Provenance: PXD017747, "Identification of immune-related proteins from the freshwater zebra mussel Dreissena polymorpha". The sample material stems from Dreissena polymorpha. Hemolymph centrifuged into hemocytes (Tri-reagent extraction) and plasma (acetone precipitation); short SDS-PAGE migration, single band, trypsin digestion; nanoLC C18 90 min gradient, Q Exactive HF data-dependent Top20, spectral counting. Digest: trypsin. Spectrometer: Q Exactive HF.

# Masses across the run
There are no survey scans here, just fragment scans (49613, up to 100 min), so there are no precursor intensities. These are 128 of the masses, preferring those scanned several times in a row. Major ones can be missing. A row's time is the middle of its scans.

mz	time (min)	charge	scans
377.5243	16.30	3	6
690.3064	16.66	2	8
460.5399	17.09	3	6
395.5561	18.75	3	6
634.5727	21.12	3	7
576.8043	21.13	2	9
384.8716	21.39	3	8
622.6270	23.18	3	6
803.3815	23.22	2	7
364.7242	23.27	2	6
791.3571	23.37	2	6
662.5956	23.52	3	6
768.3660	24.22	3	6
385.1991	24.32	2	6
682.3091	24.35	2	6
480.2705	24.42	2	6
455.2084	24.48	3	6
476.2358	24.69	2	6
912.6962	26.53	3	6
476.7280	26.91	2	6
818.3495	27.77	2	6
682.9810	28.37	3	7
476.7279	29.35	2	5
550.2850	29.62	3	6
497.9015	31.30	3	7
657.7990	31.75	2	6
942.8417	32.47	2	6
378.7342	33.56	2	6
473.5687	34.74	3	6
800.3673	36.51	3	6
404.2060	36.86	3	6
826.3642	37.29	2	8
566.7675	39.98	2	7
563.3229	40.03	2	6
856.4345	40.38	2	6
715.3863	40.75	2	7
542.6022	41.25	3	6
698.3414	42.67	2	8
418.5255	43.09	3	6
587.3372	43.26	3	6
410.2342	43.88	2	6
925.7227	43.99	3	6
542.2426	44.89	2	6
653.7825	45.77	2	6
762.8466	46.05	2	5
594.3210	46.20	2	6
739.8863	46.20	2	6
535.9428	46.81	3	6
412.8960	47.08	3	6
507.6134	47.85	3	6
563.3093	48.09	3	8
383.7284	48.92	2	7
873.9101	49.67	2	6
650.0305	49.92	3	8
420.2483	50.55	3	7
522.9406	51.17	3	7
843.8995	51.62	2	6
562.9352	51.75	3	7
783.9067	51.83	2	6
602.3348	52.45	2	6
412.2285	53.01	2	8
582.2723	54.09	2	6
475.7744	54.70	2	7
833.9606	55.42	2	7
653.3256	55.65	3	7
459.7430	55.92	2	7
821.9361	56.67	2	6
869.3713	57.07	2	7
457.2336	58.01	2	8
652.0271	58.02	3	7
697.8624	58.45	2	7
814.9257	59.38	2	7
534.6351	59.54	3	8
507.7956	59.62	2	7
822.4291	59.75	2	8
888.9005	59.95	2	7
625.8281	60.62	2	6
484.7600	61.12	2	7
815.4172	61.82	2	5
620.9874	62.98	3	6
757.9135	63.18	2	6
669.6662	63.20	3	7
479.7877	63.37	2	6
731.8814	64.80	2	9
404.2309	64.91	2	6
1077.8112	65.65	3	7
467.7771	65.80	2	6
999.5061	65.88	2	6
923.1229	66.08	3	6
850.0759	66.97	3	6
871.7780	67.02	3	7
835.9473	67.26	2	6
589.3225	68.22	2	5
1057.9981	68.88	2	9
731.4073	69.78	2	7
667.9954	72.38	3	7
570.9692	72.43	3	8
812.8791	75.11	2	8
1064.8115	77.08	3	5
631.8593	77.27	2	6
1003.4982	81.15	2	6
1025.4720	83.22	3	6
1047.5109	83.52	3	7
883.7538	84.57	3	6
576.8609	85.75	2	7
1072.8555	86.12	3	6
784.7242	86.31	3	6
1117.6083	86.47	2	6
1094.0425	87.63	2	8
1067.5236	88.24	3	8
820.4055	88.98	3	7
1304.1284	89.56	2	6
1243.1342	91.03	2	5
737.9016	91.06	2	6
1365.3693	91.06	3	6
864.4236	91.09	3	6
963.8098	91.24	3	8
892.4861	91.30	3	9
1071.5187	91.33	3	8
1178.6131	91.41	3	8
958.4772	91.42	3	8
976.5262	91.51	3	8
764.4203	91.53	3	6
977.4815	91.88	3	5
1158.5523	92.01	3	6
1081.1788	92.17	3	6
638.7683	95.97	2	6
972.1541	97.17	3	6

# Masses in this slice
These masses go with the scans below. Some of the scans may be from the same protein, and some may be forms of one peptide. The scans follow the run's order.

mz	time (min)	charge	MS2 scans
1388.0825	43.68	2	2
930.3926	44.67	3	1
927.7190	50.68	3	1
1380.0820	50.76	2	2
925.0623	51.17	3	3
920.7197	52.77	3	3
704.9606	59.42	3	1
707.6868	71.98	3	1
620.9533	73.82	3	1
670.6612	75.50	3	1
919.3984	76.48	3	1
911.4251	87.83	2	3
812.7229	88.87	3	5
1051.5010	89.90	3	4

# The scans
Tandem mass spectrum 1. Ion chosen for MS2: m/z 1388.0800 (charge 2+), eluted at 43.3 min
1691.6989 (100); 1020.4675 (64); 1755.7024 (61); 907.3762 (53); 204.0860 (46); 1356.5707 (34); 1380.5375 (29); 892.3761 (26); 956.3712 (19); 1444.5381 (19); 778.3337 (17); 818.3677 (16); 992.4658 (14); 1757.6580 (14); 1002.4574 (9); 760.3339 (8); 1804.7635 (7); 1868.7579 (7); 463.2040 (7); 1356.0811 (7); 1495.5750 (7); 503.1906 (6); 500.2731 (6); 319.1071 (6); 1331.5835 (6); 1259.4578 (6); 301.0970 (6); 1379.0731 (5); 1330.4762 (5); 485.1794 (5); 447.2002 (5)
Assignments: 463.2040 = y3; 956.3712 = y7; 1259.4578 = y10; 1330.4762 = y11; 1444.5381 = y12; 1755.7024 = y15; 1868.7579 = y16; 778.3337 = b7; 907.3762 = b8; 1020.4675 = b9; 892.3761 = y7-CH4SO; 1380.5375 = y12-CH4SO; 1804.7635 = y16-CH4SO; 503.1906 = b5-H2O; 760.3339 = b7-H2O; 1002.4574 = b9-H2O; 992.4658 = a9; 1356.0811 = precursor-CH4SO^2; 1379.0731 = precursor-H2O^2; 301.0970 = TC(+57.02)G-H2O internal; 319.1071 = TC(+57.02)G internal; 447.2002 = C(+57.02)GTK internal
Candidate sequences:
1) TTC(+57.02)GTKEEIPVDNAGMDC(+57.02)SM(+15.99)VQC(+57.02)R | 0.90

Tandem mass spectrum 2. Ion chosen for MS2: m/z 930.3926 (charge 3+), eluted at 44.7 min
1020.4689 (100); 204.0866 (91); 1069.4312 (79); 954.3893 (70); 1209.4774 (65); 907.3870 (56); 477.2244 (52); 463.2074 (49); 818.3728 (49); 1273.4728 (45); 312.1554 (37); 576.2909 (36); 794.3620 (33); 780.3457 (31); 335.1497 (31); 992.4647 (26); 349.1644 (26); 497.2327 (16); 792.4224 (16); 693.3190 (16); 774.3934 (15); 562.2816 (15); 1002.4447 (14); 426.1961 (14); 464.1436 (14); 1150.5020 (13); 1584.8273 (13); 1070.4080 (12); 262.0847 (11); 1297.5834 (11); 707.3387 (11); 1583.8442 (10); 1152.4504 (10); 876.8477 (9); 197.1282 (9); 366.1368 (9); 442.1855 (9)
Assignments: 349.1644 = y2; 477.2244 = y3; 576.2909 = y4; 707.3387 = y5; 794.3620 = y6; 954.3893 = y7; 1069.4312 = y8; 1273.4728 = y10; 907.3870 = b8; 1020.4689 = b9; 1209.4774 = y10-CH4SO; 876.8477 = y15-NH3^2; 1002.4447 = b9-H2O; 992.4647 = a9; 197.1282 = PV internal; 262.0847 = TC(+57.02) internal; 312.1554 = PVD internal; 426.1961 = PVDN internal; 497.2327 = PVDNA internal
Candidate sequences:
1) TTC(+57.02)GTKEEIPVDNAGM(+15.99)DC(+57.02)SMVQC(+57.02)R(+14.02) | 0.25
2) TTC(+57.02)GTKEEIPVDNAGM(+15.99)D(+14.02)C(+57.02)SMVQC(+57.02)R | 0.10
3) something else | 0.65
The doubt is over which residue is modified.

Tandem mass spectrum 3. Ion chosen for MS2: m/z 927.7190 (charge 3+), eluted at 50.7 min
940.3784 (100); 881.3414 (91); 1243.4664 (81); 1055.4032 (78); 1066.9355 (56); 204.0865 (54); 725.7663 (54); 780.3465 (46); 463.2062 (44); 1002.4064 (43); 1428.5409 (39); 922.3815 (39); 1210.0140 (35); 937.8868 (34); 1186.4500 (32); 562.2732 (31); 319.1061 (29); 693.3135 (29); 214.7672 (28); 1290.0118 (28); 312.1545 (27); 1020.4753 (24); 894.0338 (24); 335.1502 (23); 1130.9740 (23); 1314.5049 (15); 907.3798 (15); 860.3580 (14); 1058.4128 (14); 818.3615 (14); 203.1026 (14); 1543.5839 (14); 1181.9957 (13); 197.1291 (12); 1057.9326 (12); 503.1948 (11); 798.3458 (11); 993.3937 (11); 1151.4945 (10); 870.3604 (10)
Relative to scan 1, the neutral mass is about 5.99 Da heavier. Shared peaks include that scan's b8, b9 and y3.
Assignments: 335.1502 = y2; 463.2062 = y3; 562.2732 = y4; 693.3135 = y5; 780.3465 = y6; 940.3784 = y7; 1055.4032 = y8; 1186.4500 = y9; 1243.4664 = y10; 1314.5049 = y11; 1428.5409 = y12; 881.3414 = y15^2; 937.8868 = y16^2; 1002.4064 = y17^2; 1066.9355 = y18^2; 1130.9740 = y19^2; 1210.0140 = y21^2; 1290.0118 = y22^2; 894.0338 = y23^3; 203.1026 = b2; 907.3798 = b8; 1020.4753 = b9; 798.3458 = b15^2; 922.3815 = y7-H2O; 993.3937 = y17-H2O^2; 1057.9326 = y18-H2O^2; 1058.4128 = y18-NH3^2; 503.1948 = b5-H2O; 197.1291 = PV internal; 319.1061 = TC(+57.02)G internal
Candidate sequences:
1) TTC(+57.02)GTKEEIPVDNAGMDC(+57.02)SMVQC(+57.02)R with a sodium ion in place of a proton (+21.982 Da) (unlocalised) | 0.90

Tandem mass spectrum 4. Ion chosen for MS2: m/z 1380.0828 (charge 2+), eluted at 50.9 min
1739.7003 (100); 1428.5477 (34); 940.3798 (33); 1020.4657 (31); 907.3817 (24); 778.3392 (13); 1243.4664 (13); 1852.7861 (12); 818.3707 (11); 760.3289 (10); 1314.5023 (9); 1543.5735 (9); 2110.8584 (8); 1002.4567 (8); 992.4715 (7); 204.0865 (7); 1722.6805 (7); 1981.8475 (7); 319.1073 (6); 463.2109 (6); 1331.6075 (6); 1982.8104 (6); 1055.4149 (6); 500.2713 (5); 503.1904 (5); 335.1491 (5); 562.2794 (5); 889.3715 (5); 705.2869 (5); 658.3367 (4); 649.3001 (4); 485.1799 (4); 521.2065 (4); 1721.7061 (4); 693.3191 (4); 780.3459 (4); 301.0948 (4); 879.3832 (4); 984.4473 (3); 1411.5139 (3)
Relative to scan 1, the neutral mass is about 15.99 Da lighter. The peaks in common include scan 1's b7, b8, b9 and y3. Shifted by that mass: scan 1's y7 to 940.3798, y10 to 1243.4664, y11 to 1314.5023, y12 to 1428.5477, y15 to 1739.7003.
Assignments: 335.1491 = y2; 463.2109 = y3; 562.2794 = y4; 693.3191 = y5; 780.3459 = y6; 940.3798 = y7; 1055.4149 = y8; 1243.4664 = y10; 1314.5023 = y11; 1428.5477 = y12; 1543.5735 = y13; 1739.7003 = y15; 1852.7861 = y16; 1981.8475 = y17; 2110.8584 = y18; 521.2065 = b5; 649.3001 = b6; 778.3392 = b7; 907.3817 = b8; 1020.4657 = b9; 1331.6075 = b12; 1411.5139 = y12-NH3; 1721.7061 = y15-H2O; 1722.6805 = y15-NH3; 503.1904 = b5-H2O; 760.3289 = b7-H2O; 889.3715 = b8-H2O; 1002.4567 = b9-H2O; 879.3832 = a8; 992.4715 = a9; 301.0948 = TC(+57.02)G-H2O internal; 319.1073 = TC(+57.02)G internal; 500.2713 = KEEI internal
Candidate sequences:
1) TTC(+57.02)GTKEEIPVDNAGMDC(+57.02)SMVQC(+57.02)R | 0.99

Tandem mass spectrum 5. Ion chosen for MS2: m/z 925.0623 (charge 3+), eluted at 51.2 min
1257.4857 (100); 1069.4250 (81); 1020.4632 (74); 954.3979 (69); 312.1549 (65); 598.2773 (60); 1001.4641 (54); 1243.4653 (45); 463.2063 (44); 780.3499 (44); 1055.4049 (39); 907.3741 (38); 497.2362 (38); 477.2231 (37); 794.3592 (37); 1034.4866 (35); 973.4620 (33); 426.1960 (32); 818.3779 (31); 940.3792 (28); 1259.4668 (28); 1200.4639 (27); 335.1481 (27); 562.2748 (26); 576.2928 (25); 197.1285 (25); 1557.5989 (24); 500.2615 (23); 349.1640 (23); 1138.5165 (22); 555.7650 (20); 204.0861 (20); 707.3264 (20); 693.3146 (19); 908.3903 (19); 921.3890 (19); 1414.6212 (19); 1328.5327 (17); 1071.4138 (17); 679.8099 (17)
Compared with scan 4, this peptide measures about 14.01 Da heavier. Shared peaks include scan 4's b8, b9, y2, y3, y4, y5 and y6. Shifted by that mass: scan 4's y7 to 954.3979, y8 to 1069.4250, y10 to 1257.4857, y11 to 1328.5327, y13 to 1557.5989.
Assignments: 335.1481 = y2; 463.2063 = y3; 562.2748 = y4; 693.3146 = y5; 780.3499 = y6; 954.3979 = y7; 1069.4250 = y8; 1200.4639 = y9; 1257.4857 = y10; 1328.5327 = y11; 1557.5989 = y13; 907.3741 = b8; 1020.4632 = b9; 197.1285 = PV internal; 312.1549 = PVD internal; 426.1960 = PVDN internal; 497.2362 = PVDNA internal
Candidate sequences:
1) TTC(+57.02)GTKEEIPVDNAGMDC(+71.04)SMVQC(+57.02)R | 0.75
2) something else | 0.25

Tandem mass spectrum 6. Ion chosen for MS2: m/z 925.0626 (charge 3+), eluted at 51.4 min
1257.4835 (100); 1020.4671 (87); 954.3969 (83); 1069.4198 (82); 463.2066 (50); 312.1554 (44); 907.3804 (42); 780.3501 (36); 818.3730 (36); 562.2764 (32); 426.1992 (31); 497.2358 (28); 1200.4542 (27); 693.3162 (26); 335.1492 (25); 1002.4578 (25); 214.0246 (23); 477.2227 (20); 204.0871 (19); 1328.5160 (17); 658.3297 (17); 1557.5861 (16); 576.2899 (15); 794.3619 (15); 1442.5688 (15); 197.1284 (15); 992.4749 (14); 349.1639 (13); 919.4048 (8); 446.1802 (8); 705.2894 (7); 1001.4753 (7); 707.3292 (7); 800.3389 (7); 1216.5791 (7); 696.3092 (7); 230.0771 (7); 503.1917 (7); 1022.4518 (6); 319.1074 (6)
Relative to scan 4, the neutral mass is about 14.01 Da heavier. Shared peaks include scan 4's b8, b9, y2, y3, y4, y5 and y6. Shifted by that mass: that scan's y7 to 954.3969, y8 to 1069.4198, y10 to 1257.4835, y11 to 1328.5160, y12 to 1442.5688.
Assignments: 335.1492 = y2; 463.2066 = y3; 562.2764 = y4; 693.3162 = y5; 780.3501 = y6; 954.3969 = y7; 1069.4198 = y8; 1200.4542 = y9; 1257.4835 = y10; 1328.5160 = y11; 1442.5688 = y12; 1557.5861 = y13; 907.3804 = b8; 1020.4671 = b9; 1216.5791 = b11; 446.1802 = y3-NH3; 503.1917 = b5-H2O; 1002.4578 = b9-H2O; 992.4749 = a9; 197.1284 = PV internal; 230.0771 = DN internal; 312.1554 = PVD internal; 319.1074 = TC(+57.02)G internal; 426.1992 = PVDN internal; 497.2358 = PVDNA internal
Candidate sequences:
1) TTC(+57.02)GTKEEIPVDNAGMDC(+71.04)SMVQC(+57.02)R | 0.75
2) something else | 0.25

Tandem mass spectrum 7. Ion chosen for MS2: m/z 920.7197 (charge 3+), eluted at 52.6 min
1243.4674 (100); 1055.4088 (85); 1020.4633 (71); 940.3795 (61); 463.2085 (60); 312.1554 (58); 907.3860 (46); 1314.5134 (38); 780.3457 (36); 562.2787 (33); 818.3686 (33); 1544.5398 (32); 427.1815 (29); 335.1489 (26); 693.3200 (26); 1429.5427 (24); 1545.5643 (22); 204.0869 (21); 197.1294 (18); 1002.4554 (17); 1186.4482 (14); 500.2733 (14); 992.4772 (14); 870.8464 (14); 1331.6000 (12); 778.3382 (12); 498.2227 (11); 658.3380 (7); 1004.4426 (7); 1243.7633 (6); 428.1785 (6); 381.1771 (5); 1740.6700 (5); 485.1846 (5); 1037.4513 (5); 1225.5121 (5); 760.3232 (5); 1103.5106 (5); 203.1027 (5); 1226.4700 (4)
Against scan 4, this peptide measures about 0.99 Da heavier. The peaks in common include scan 4's y3, y4, y5, y6, y7, y8, y10 and y11. Moved by the same mass: that scan's y12 to 1429.5427, y13 to 1544.5398, y15 to 1740.6700.
Assignments: 335.1489 = y2; 463.2085 = y3; 562.2787 = y4; 693.3200 = y5; 780.3457 = y6; 940.3795 = y7; 1055.4088 = y8; 1186.4482 = y9; 1243.4674 = y10; 1314.5134 = y11; 1429.5427 = y12; 1544.5398 = y13; 1740.6700 = y15; 870.8464 = y15^2; 203.1027 = b2; 778.3382 = b7; 907.3860 = b8; 1020.4633 = b9; 1331.6000 = b12; 760.3232 = b7-H2O; 1002.4554 = b9-H2O; 992.4772 = a9; 197.1294 = PV internal; 312.1554 = PVD internal; 427.1815 = PVDN(+0.98) internal; 498.2227 = PVDN(+0.98)A internal; 500.2733 = KEEI internal
Candidate sequences:
1) TTC(+57.02)GTKEEIPVDN(+0.98)AGMDC(+57.02)SMVQC(+57.02)R | 0.99

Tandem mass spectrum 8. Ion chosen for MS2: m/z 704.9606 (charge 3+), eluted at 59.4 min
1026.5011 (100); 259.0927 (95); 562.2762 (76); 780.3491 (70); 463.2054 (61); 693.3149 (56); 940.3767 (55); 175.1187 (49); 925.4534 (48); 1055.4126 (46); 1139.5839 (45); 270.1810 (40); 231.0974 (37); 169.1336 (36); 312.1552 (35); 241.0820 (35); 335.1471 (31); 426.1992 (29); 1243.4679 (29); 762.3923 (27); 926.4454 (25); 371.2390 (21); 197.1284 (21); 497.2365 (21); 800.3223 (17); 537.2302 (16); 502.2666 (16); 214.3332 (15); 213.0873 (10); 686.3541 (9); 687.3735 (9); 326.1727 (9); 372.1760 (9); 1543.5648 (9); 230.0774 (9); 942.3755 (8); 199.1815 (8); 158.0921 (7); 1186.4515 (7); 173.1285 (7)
Assignments: 175.1187 = y1; 335.1471 = y2; 463.2054 = y3; 562.2762 = y4; 693.3149 = y5; 780.3491 = y6; 940.3767 = y7; 1055.4126 = y8; 1186.4515 = y9; 1243.4679 = y10; 1543.5648 = y13; 259.0927 = b2; 372.1760 = b3; 158.0921 = y1-NH3; 241.0820 = b2-H2O; 231.0974 = a2; 169.1336 = PV-CO internal; 197.1284 = PV internal; 230.0774 = DN internal; 312.1552 = PVD internal; 426.1992 = PVDN internal; 497.2365 = PVDNA internal
Candidate sequences:
1) EEIPVDNAGMDC(+57.02)SMVQC(+57.02)R via the M+2 peak | 0.95
2) EEIPVDN(+0.98)AGMDC(+57.02)SMVQC(+57.02)R via the M+1 peak | 0.05
Either deamidation, or the instrument picked a heavier isotope.

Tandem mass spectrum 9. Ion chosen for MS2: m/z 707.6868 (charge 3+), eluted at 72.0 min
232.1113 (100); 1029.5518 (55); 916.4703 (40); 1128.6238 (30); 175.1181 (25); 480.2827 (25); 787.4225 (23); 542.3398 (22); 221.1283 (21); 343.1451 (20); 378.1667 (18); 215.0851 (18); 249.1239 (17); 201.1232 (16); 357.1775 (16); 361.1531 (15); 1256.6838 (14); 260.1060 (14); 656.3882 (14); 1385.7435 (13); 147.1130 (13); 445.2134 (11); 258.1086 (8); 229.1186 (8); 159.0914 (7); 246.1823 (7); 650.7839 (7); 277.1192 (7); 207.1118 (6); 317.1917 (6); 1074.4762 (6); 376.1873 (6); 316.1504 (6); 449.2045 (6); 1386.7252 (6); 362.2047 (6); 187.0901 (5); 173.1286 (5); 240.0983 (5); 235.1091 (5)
Assignments: 175.1181 = y1; 317.1917 = y3; 542.3398 = y5; 656.3882 = y6; 787.4225 = y7; 916.4703 = y8; 1029.5518 = y9; 1128.6238 = y10; 1256.6838 = y11; 1385.7435 = y12; 260.1060 = b2; 361.1531 = b3; 343.1451 = b3-H2O; 1074.4762 = b9-H2O; 232.1113 = a2; 173.1286 = VT-CO internal; 201.1232 = VT internal; 221.1283 = TF-CO internal; 229.1186 = EV internal; 240.0983 = EQ-H2O internal; 249.1239 = TF internal; 258.1086 = EQ internal; 277.1192 = FE internal; 357.1775 = VEQ internal; 376.1873 = FEV internal; 378.1667 = TFE internal
Candidate sequences:
1) C(+57.02)VTFEVEQVIEMNPKAAR | 0.99

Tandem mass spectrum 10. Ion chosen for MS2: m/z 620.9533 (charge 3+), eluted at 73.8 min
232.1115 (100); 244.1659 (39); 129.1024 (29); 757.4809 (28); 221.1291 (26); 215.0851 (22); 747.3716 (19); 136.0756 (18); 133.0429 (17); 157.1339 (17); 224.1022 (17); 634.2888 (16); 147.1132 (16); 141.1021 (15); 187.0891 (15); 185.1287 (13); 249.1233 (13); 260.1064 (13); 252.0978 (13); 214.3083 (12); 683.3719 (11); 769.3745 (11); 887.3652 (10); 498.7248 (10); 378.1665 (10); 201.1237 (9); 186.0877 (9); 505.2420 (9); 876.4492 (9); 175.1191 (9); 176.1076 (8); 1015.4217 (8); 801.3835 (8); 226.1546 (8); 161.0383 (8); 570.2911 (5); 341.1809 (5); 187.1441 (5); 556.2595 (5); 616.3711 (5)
Assignments: 147.1132 = y1; 244.1659 = y2; 505.2420 = y4; 634.2888 = y5; 747.3716 = y6; 801.3835 = y13^2; 260.1064 = b2; 887.3652 = b7; 1015.4217 = b8; 129.1024 = y1-H2O; 226.1546 = y2-H2O; 341.1809 = y3-NH3; 570.2911 = y5-CH4SO; 683.3719 = y6-CH4SO; 133.0429 = a1; 232.1115 = a2; 201.1237 = VT internal; 221.1291 = TF-CO internal; 249.1233 = TF internal
Candidate sequences:
1) C(+57.02)VTFEVEQVIEM(+15.99)NPK with a sodium ion in place of a proton (+21.982 Da); the site is not settled | 0.90

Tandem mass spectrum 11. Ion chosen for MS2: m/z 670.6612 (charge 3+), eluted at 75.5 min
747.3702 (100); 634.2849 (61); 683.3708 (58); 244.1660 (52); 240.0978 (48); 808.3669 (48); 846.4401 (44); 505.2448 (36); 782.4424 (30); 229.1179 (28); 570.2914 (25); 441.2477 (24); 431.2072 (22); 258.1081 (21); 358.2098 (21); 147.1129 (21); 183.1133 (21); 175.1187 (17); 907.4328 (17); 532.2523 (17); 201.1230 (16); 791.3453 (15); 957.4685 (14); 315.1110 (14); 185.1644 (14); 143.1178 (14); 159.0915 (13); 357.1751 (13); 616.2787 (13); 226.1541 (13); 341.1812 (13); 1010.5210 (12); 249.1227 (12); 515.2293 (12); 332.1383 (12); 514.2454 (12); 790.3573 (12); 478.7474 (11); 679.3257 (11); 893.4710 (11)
Against scan 10, this peptide measures about 149.12 Da heavier. Shared peaks include scan 10's y1, y2, y4, y5 and y6.
Assignments: 147.1129 = y1; 244.1660 = y2; 358.2098 = y3; 505.2448 = y4; 634.2849 = y5; 747.3702 = y6; 846.4401 = y7; 332.1383 = b2; 431.2072 = b3; 532.2523 = b4; 679.3257 = b5; 808.3669 = b6; 907.4328 = b7; 226.1541 = y2-H2O; 341.1812 = y3-NH3; 441.2477 = y4-CH4SO; 570.2914 = y5-CH4SO; 616.2787 = y5-H2O; 683.3708 = y6-CH4SO; 782.4424 = y7-CH4SO; 957.4685 = y8-NH3; 478.7474 = y8-H2O^2; 315.1110 = b2-NH3; 514.2454 = b4-H2O; 515.2293 = b4-NH3; 790.3573 = b6-H2O; 791.3453 = b6-NH3; 183.1133 = VT-H2O internal; 201.1230 = VT internal; 229.1179 = EV internal; 240.0978 = EQ-H2O internal; 249.1227 = TF internal; 258.1081 = EQ internal; 357.1751 = VEQ internal
Candidate sequences:
1) (+43.01)-KC(+57.02)VTFEVEQVIEM(+15.99)NPK | 0.80
2) K(+43.01)C(+57.02)VTFEVEQVIEM(+15.99)NPK | 0.10
The doubt is over which residue is modified.

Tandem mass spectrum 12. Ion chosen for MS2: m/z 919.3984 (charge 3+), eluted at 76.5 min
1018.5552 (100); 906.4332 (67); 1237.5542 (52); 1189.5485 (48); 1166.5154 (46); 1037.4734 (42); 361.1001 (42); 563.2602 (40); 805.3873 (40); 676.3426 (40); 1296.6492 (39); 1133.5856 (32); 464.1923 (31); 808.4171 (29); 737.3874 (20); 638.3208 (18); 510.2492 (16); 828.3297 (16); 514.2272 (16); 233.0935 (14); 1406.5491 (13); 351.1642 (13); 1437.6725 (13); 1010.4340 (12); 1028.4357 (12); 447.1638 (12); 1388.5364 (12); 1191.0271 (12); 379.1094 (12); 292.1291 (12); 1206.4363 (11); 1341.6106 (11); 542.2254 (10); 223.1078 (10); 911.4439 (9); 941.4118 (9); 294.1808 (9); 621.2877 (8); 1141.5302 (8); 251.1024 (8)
Assignments: 464.1923 = y3; 563.2602 = y4; 676.3426 = y5; 805.3873 = y6; 906.4332 = y7; 1037.4734 = y8; 1166.5154 = y9; 1237.5542 = y10; 1437.6725 = y12; 911.4439 = y15^2; 1189.5485 = y20^2; 379.1094 = b3; 1206.4363 = b10; 1406.5491 = b12; 447.1638 = y3-NH3; 361.1001 = b3-H2O; 1388.5364 = b12-H2O; 233.0935 = MT internal
Candidate sequences:
1) MSC(+57.02)PSC(+57.02)PDRDISIAEMTELVC(+57.02)ER | 0.99

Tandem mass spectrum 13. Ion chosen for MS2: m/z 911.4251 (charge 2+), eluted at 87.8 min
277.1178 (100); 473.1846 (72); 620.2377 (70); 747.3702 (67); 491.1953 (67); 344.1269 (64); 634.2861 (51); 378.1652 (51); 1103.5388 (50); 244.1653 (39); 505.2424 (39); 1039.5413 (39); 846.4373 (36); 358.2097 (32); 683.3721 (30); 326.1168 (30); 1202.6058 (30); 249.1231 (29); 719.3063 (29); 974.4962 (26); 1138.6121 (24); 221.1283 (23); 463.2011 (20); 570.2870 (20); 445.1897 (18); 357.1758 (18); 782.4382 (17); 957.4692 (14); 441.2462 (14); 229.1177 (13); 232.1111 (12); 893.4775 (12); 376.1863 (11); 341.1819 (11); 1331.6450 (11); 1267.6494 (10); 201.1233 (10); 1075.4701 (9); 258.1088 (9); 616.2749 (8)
Against scan 10, this peptide measures about 39.00 Da lighter. The peaks in common include that scan's y2, y4, y5 and y6.
Assignments: 244.1653 = y2; 358.2097 = y3; 505.2424 = y4; 634.2861 = y5; 747.3702 = y6; 846.4373 = y7; 974.4962 = y8; 1103.5388 = y9; 1202.6058 = y10; 1331.6450 = y11; 344.1269 = b3; 491.1953 = b4; 620.2377 = b5; 719.3063 = b6; 1075.4701 = b9; 341.1819 = y3-NH3; 441.2462 = y4-CH4SO; 570.2870 = y5-CH4SO; 616.2749 = y5-H2O; 683.3721 = y6-CH4SO; 782.4382 = y7-CH4SO; 957.4692 = y8-NH3; 1039.5413 = y9-CH4SO; 1138.6121 = y10-CH4SO; 1267.6494 = y11-CH4SO; 326.1168 = b3-H2O; 473.1846 = b4-H2O; 463.2011 = a4; 201.1233 = VT internal; 221.1283 = TF-CO internal; 229.1177 = EV internal; 249.1231 = TF internal; 258.1088 = EQ internal; 277.1178 = FE internal; 357.1758 = VEQ internal; 376.1863 = FEV internal; 378.1652 = TFE internal
Candidate sequences:
1) C(+39.99)VTFEVEQVIEM(+15.99)NPK | 0.70
2) something else | 0.30

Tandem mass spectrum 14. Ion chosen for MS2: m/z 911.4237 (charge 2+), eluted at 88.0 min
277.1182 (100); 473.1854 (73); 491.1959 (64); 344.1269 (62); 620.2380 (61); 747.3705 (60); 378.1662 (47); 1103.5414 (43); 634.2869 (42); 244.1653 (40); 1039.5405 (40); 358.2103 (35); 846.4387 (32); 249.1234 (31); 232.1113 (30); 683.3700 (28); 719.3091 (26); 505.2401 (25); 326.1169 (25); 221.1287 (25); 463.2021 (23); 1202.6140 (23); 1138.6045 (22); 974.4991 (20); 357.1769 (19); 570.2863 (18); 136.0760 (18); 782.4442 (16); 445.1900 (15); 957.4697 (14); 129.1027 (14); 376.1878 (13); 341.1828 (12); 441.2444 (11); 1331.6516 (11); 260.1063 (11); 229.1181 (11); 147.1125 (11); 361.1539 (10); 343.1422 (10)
Relative to scan 10, this peptide measures about 39.01 Da lighter. The peaks in common include that scan's y1, y2, y4, y5 and y6.
Assignments: 147.1125 = y1; 244.1653 = y2; 358.2103 = y3; 505.2401 = y4; 634.2869 = y5; 747.3705 = y6; 846.4387 = y7; 974.4991 = y8; 1103.5414 = y9; 1202.6140 = y10; 1331.6516 = y11; 344.1269 = b3; 491.1959 = b4; 620.2380 = b5; 719.3091 = b6; 129.1027 = y1-H2O; 341.1828 = y3-NH3; 441.2444 = y4-CH4SO; 570.2863 = y5-CH4SO; 683.3700 = y6-CH4SO; 782.4442 = y7-CH4SO; 957.4697 = y8-NH3; 1039.5405 = y9-CH4SO; 1138.6045 = y10-CH4SO; 326.1169 = b3-H2O; 473.1854 = b4-H2O; 463.2021 = a4; 221.1287 = TF-CO internal; 229.1181 = EV internal; 249.1234 = TF internal; 277.1182 = FE internal; 357.1769 = VEQ internal; 376.1878 = FEV internal; 378.1662 = TFE internal
Candidate sequences:
1) C(+39.99)VTFEVEQVIEM(+15.99)NPK | 0.70
2) something else | 0.30

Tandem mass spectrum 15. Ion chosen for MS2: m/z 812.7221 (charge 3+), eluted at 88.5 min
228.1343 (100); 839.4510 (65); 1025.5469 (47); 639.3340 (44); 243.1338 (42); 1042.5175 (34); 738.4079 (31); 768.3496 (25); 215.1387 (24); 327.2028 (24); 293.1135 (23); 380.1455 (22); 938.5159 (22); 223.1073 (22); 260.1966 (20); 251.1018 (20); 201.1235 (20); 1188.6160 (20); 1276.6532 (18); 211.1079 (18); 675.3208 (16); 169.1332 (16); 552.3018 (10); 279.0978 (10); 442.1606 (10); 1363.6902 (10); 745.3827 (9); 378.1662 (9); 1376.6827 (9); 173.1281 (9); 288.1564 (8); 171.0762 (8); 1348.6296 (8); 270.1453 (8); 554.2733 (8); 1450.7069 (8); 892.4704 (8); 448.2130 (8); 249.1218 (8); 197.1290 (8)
Assignments: 260.1966 = y2; 552.3018 = y4; 639.3340 = y5; 738.4079 = y6; 839.4510 = y7; 938.5159 = y8; 1025.5469 = y9; 1188.6160 = y10; 1376.6827 = y12; 228.1343 = b2; 327.2028 = b3; 768.3496 = b6; 211.1079 = b2-NH3; 173.1281 = VT-CO internal; 201.1235 = VT internal; 215.1387 = EI-CO internal; 223.1073 = SY-CO internal; 243.1338 = EI internal; 251.1018 = SY internal; 270.1453 = SVT-H2O internal; 279.0978 = YD internal; 288.1564 = SVT internal; 293.1135 = YE internal; 378.1662 = VYD internal; 380.1455 = SYE internal; 442.1606 = YDY internal
Candidate sequences:
1) VQVYDYYETSYSVTVSYEIK | 0.99

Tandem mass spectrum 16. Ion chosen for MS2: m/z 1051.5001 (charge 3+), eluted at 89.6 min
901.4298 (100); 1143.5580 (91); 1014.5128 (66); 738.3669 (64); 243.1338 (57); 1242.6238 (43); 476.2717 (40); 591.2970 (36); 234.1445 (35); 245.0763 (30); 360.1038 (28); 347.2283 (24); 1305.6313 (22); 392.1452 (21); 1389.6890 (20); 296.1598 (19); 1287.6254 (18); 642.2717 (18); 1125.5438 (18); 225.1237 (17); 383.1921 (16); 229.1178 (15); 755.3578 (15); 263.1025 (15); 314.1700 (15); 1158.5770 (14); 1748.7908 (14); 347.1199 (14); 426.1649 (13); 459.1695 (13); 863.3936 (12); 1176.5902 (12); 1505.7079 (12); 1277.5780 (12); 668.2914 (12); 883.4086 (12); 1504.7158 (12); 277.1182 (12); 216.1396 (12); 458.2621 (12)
Assignments: 234.1445 = y2; 347.2283 = y3; 476.2717 = y4; 591.2970 = y5; 738.3669 = y6; 1014.5128 = y8; 1143.5580 = y9; 1242.6238 = y10; 1389.6890 = y11; 1504.7158 = y12; 1748.7908 = y14; 243.1338 = b2; 314.1700 = b3; 901.4298 = b9; 1176.5902 = b11; 1305.6313 = b12; 458.2621 = y4-H2O; 1125.5438 = y9-H2O; 225.1237 = b2-H2O; 296.1598 = b3-H2O; 383.1921 = b4-H2O; 642.2717 = b7-H2O; 755.3578 = b8-H2O; 883.4086 = b9-H2O; 1158.5770 = b11-H2O; 1287.6254 = b12-H2O; 229.1178 = DI internal; 245.0763 = DE internal; 263.1025 = DF internal; 277.1182 = FE internal; 347.1199 = SSGD internal; 360.1038 = DED internal; 392.1452 = EDF internal; 426.1649 = YFD internal; 459.1695 = VDED internal; 1505.7079 = y12 isotope
Candidate sequences:
1) ELASSGDIQKFEVDEDFVELYFDELSK | 0.99

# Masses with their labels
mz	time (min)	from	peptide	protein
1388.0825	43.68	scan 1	TTC(+57.02)GTKEEIPVDNAGMDC(+57.02)SM(+15.99)VQC(+57.02)R	Alpha-2-macroglobulin (A0A9D4K7I7)
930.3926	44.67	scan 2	TTC(+57.02)GTKEEIPVDNAGM(+15.99)DC(+57.02)SMVQC(+57.02)R(+14.02) (only a guess)	Alpha-2-macroglobulin (A0A9D4K7I7), if the peptide is right
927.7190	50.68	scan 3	TTC(+57.02)GTKEEIPVDNAGMDC(+57.02)SMVQC(+57.02)R with a sodium ion in place of a proton (+21.982 Da); the site is not settled	Alpha-2-macroglobulin (A0A9D4K7I7)
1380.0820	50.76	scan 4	TTC(+57.02)GTKEEIPVDNAGMDC(+57.02)SMVQC(+57.02)R	Alpha-2-macroglobulin (A0A9D4K7I7)
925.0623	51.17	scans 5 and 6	TTC(+57.02)GTKEEIPVDNAGMDC(+71.04)SMVQC(+57.02)R (uncertain)	Alpha-2-macroglobulin (A0A9D4K7I7), if the peptide is right
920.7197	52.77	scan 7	TTC(+57.02)GTKEEIPVDN(+0.98)AGMDC(+57.02)SMVQC(+57.02)R	Alpha-2-macroglobulin (A0A9D4K7I7)
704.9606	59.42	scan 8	EEIPVDNAGMDC(+57.02)SMVQC(+57.02)R via the M+2 peak	Alpha-2-macroglobulin (A0A9D4K7I7)
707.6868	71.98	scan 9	C(+57.02)VTFEVEQVIEMNPKAAR	Alpha-2-macroglobulin (A0A9D4K7I7)
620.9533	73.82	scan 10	C(+57.02)VTFEVEQVIEM(+15.99)NPK with a sodium ion in place of a proton (+21.982 Da); the site is not settled	Alpha-2-macroglobulin (A0A9D4K7I7)
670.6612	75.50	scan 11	(+43.01)-KC(+57.02)VTFEVEQVIEM(+15.99)NPK (site uncertain)	Alpha-2-macroglobulin (A0A9D4K7I7)
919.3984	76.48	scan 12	MSC(+57.02)PSC(+57.02)PDRDISIAEMTELVC(+57.02)ER	Alpha-2-macroglobulin (A0A9D4K7I7)
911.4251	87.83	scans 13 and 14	C(+39.99)VTFEVEQVIEM(+15.99)NPK (uncertain)	Alpha-2-macroglobulin (A0A9D4K7I7), if the peptide is right
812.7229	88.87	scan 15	VQVYDYYETSYSVTVSYEIK	Alpha-2-macroglobulin (A0A9D4K7I7)
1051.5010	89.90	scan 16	ELASSGDIQKFEVDEDFVELYFDELSK	Alpha-2-macroglobulin (A0A9D4K7I7)

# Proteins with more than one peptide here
- Scans 1, 3, 4, 7, 8, 9, 10, 11, 12, 15 and 16: 8 peptides of Alpha-2-macroglobulin (DPMN_107739, A0A9D4K7I7). These scans cover residues 1534-1560, 1563-1625 and 1637-1659 of its 1786 residues. Scans 2, 5, 6, 13 and 14 may belong here too.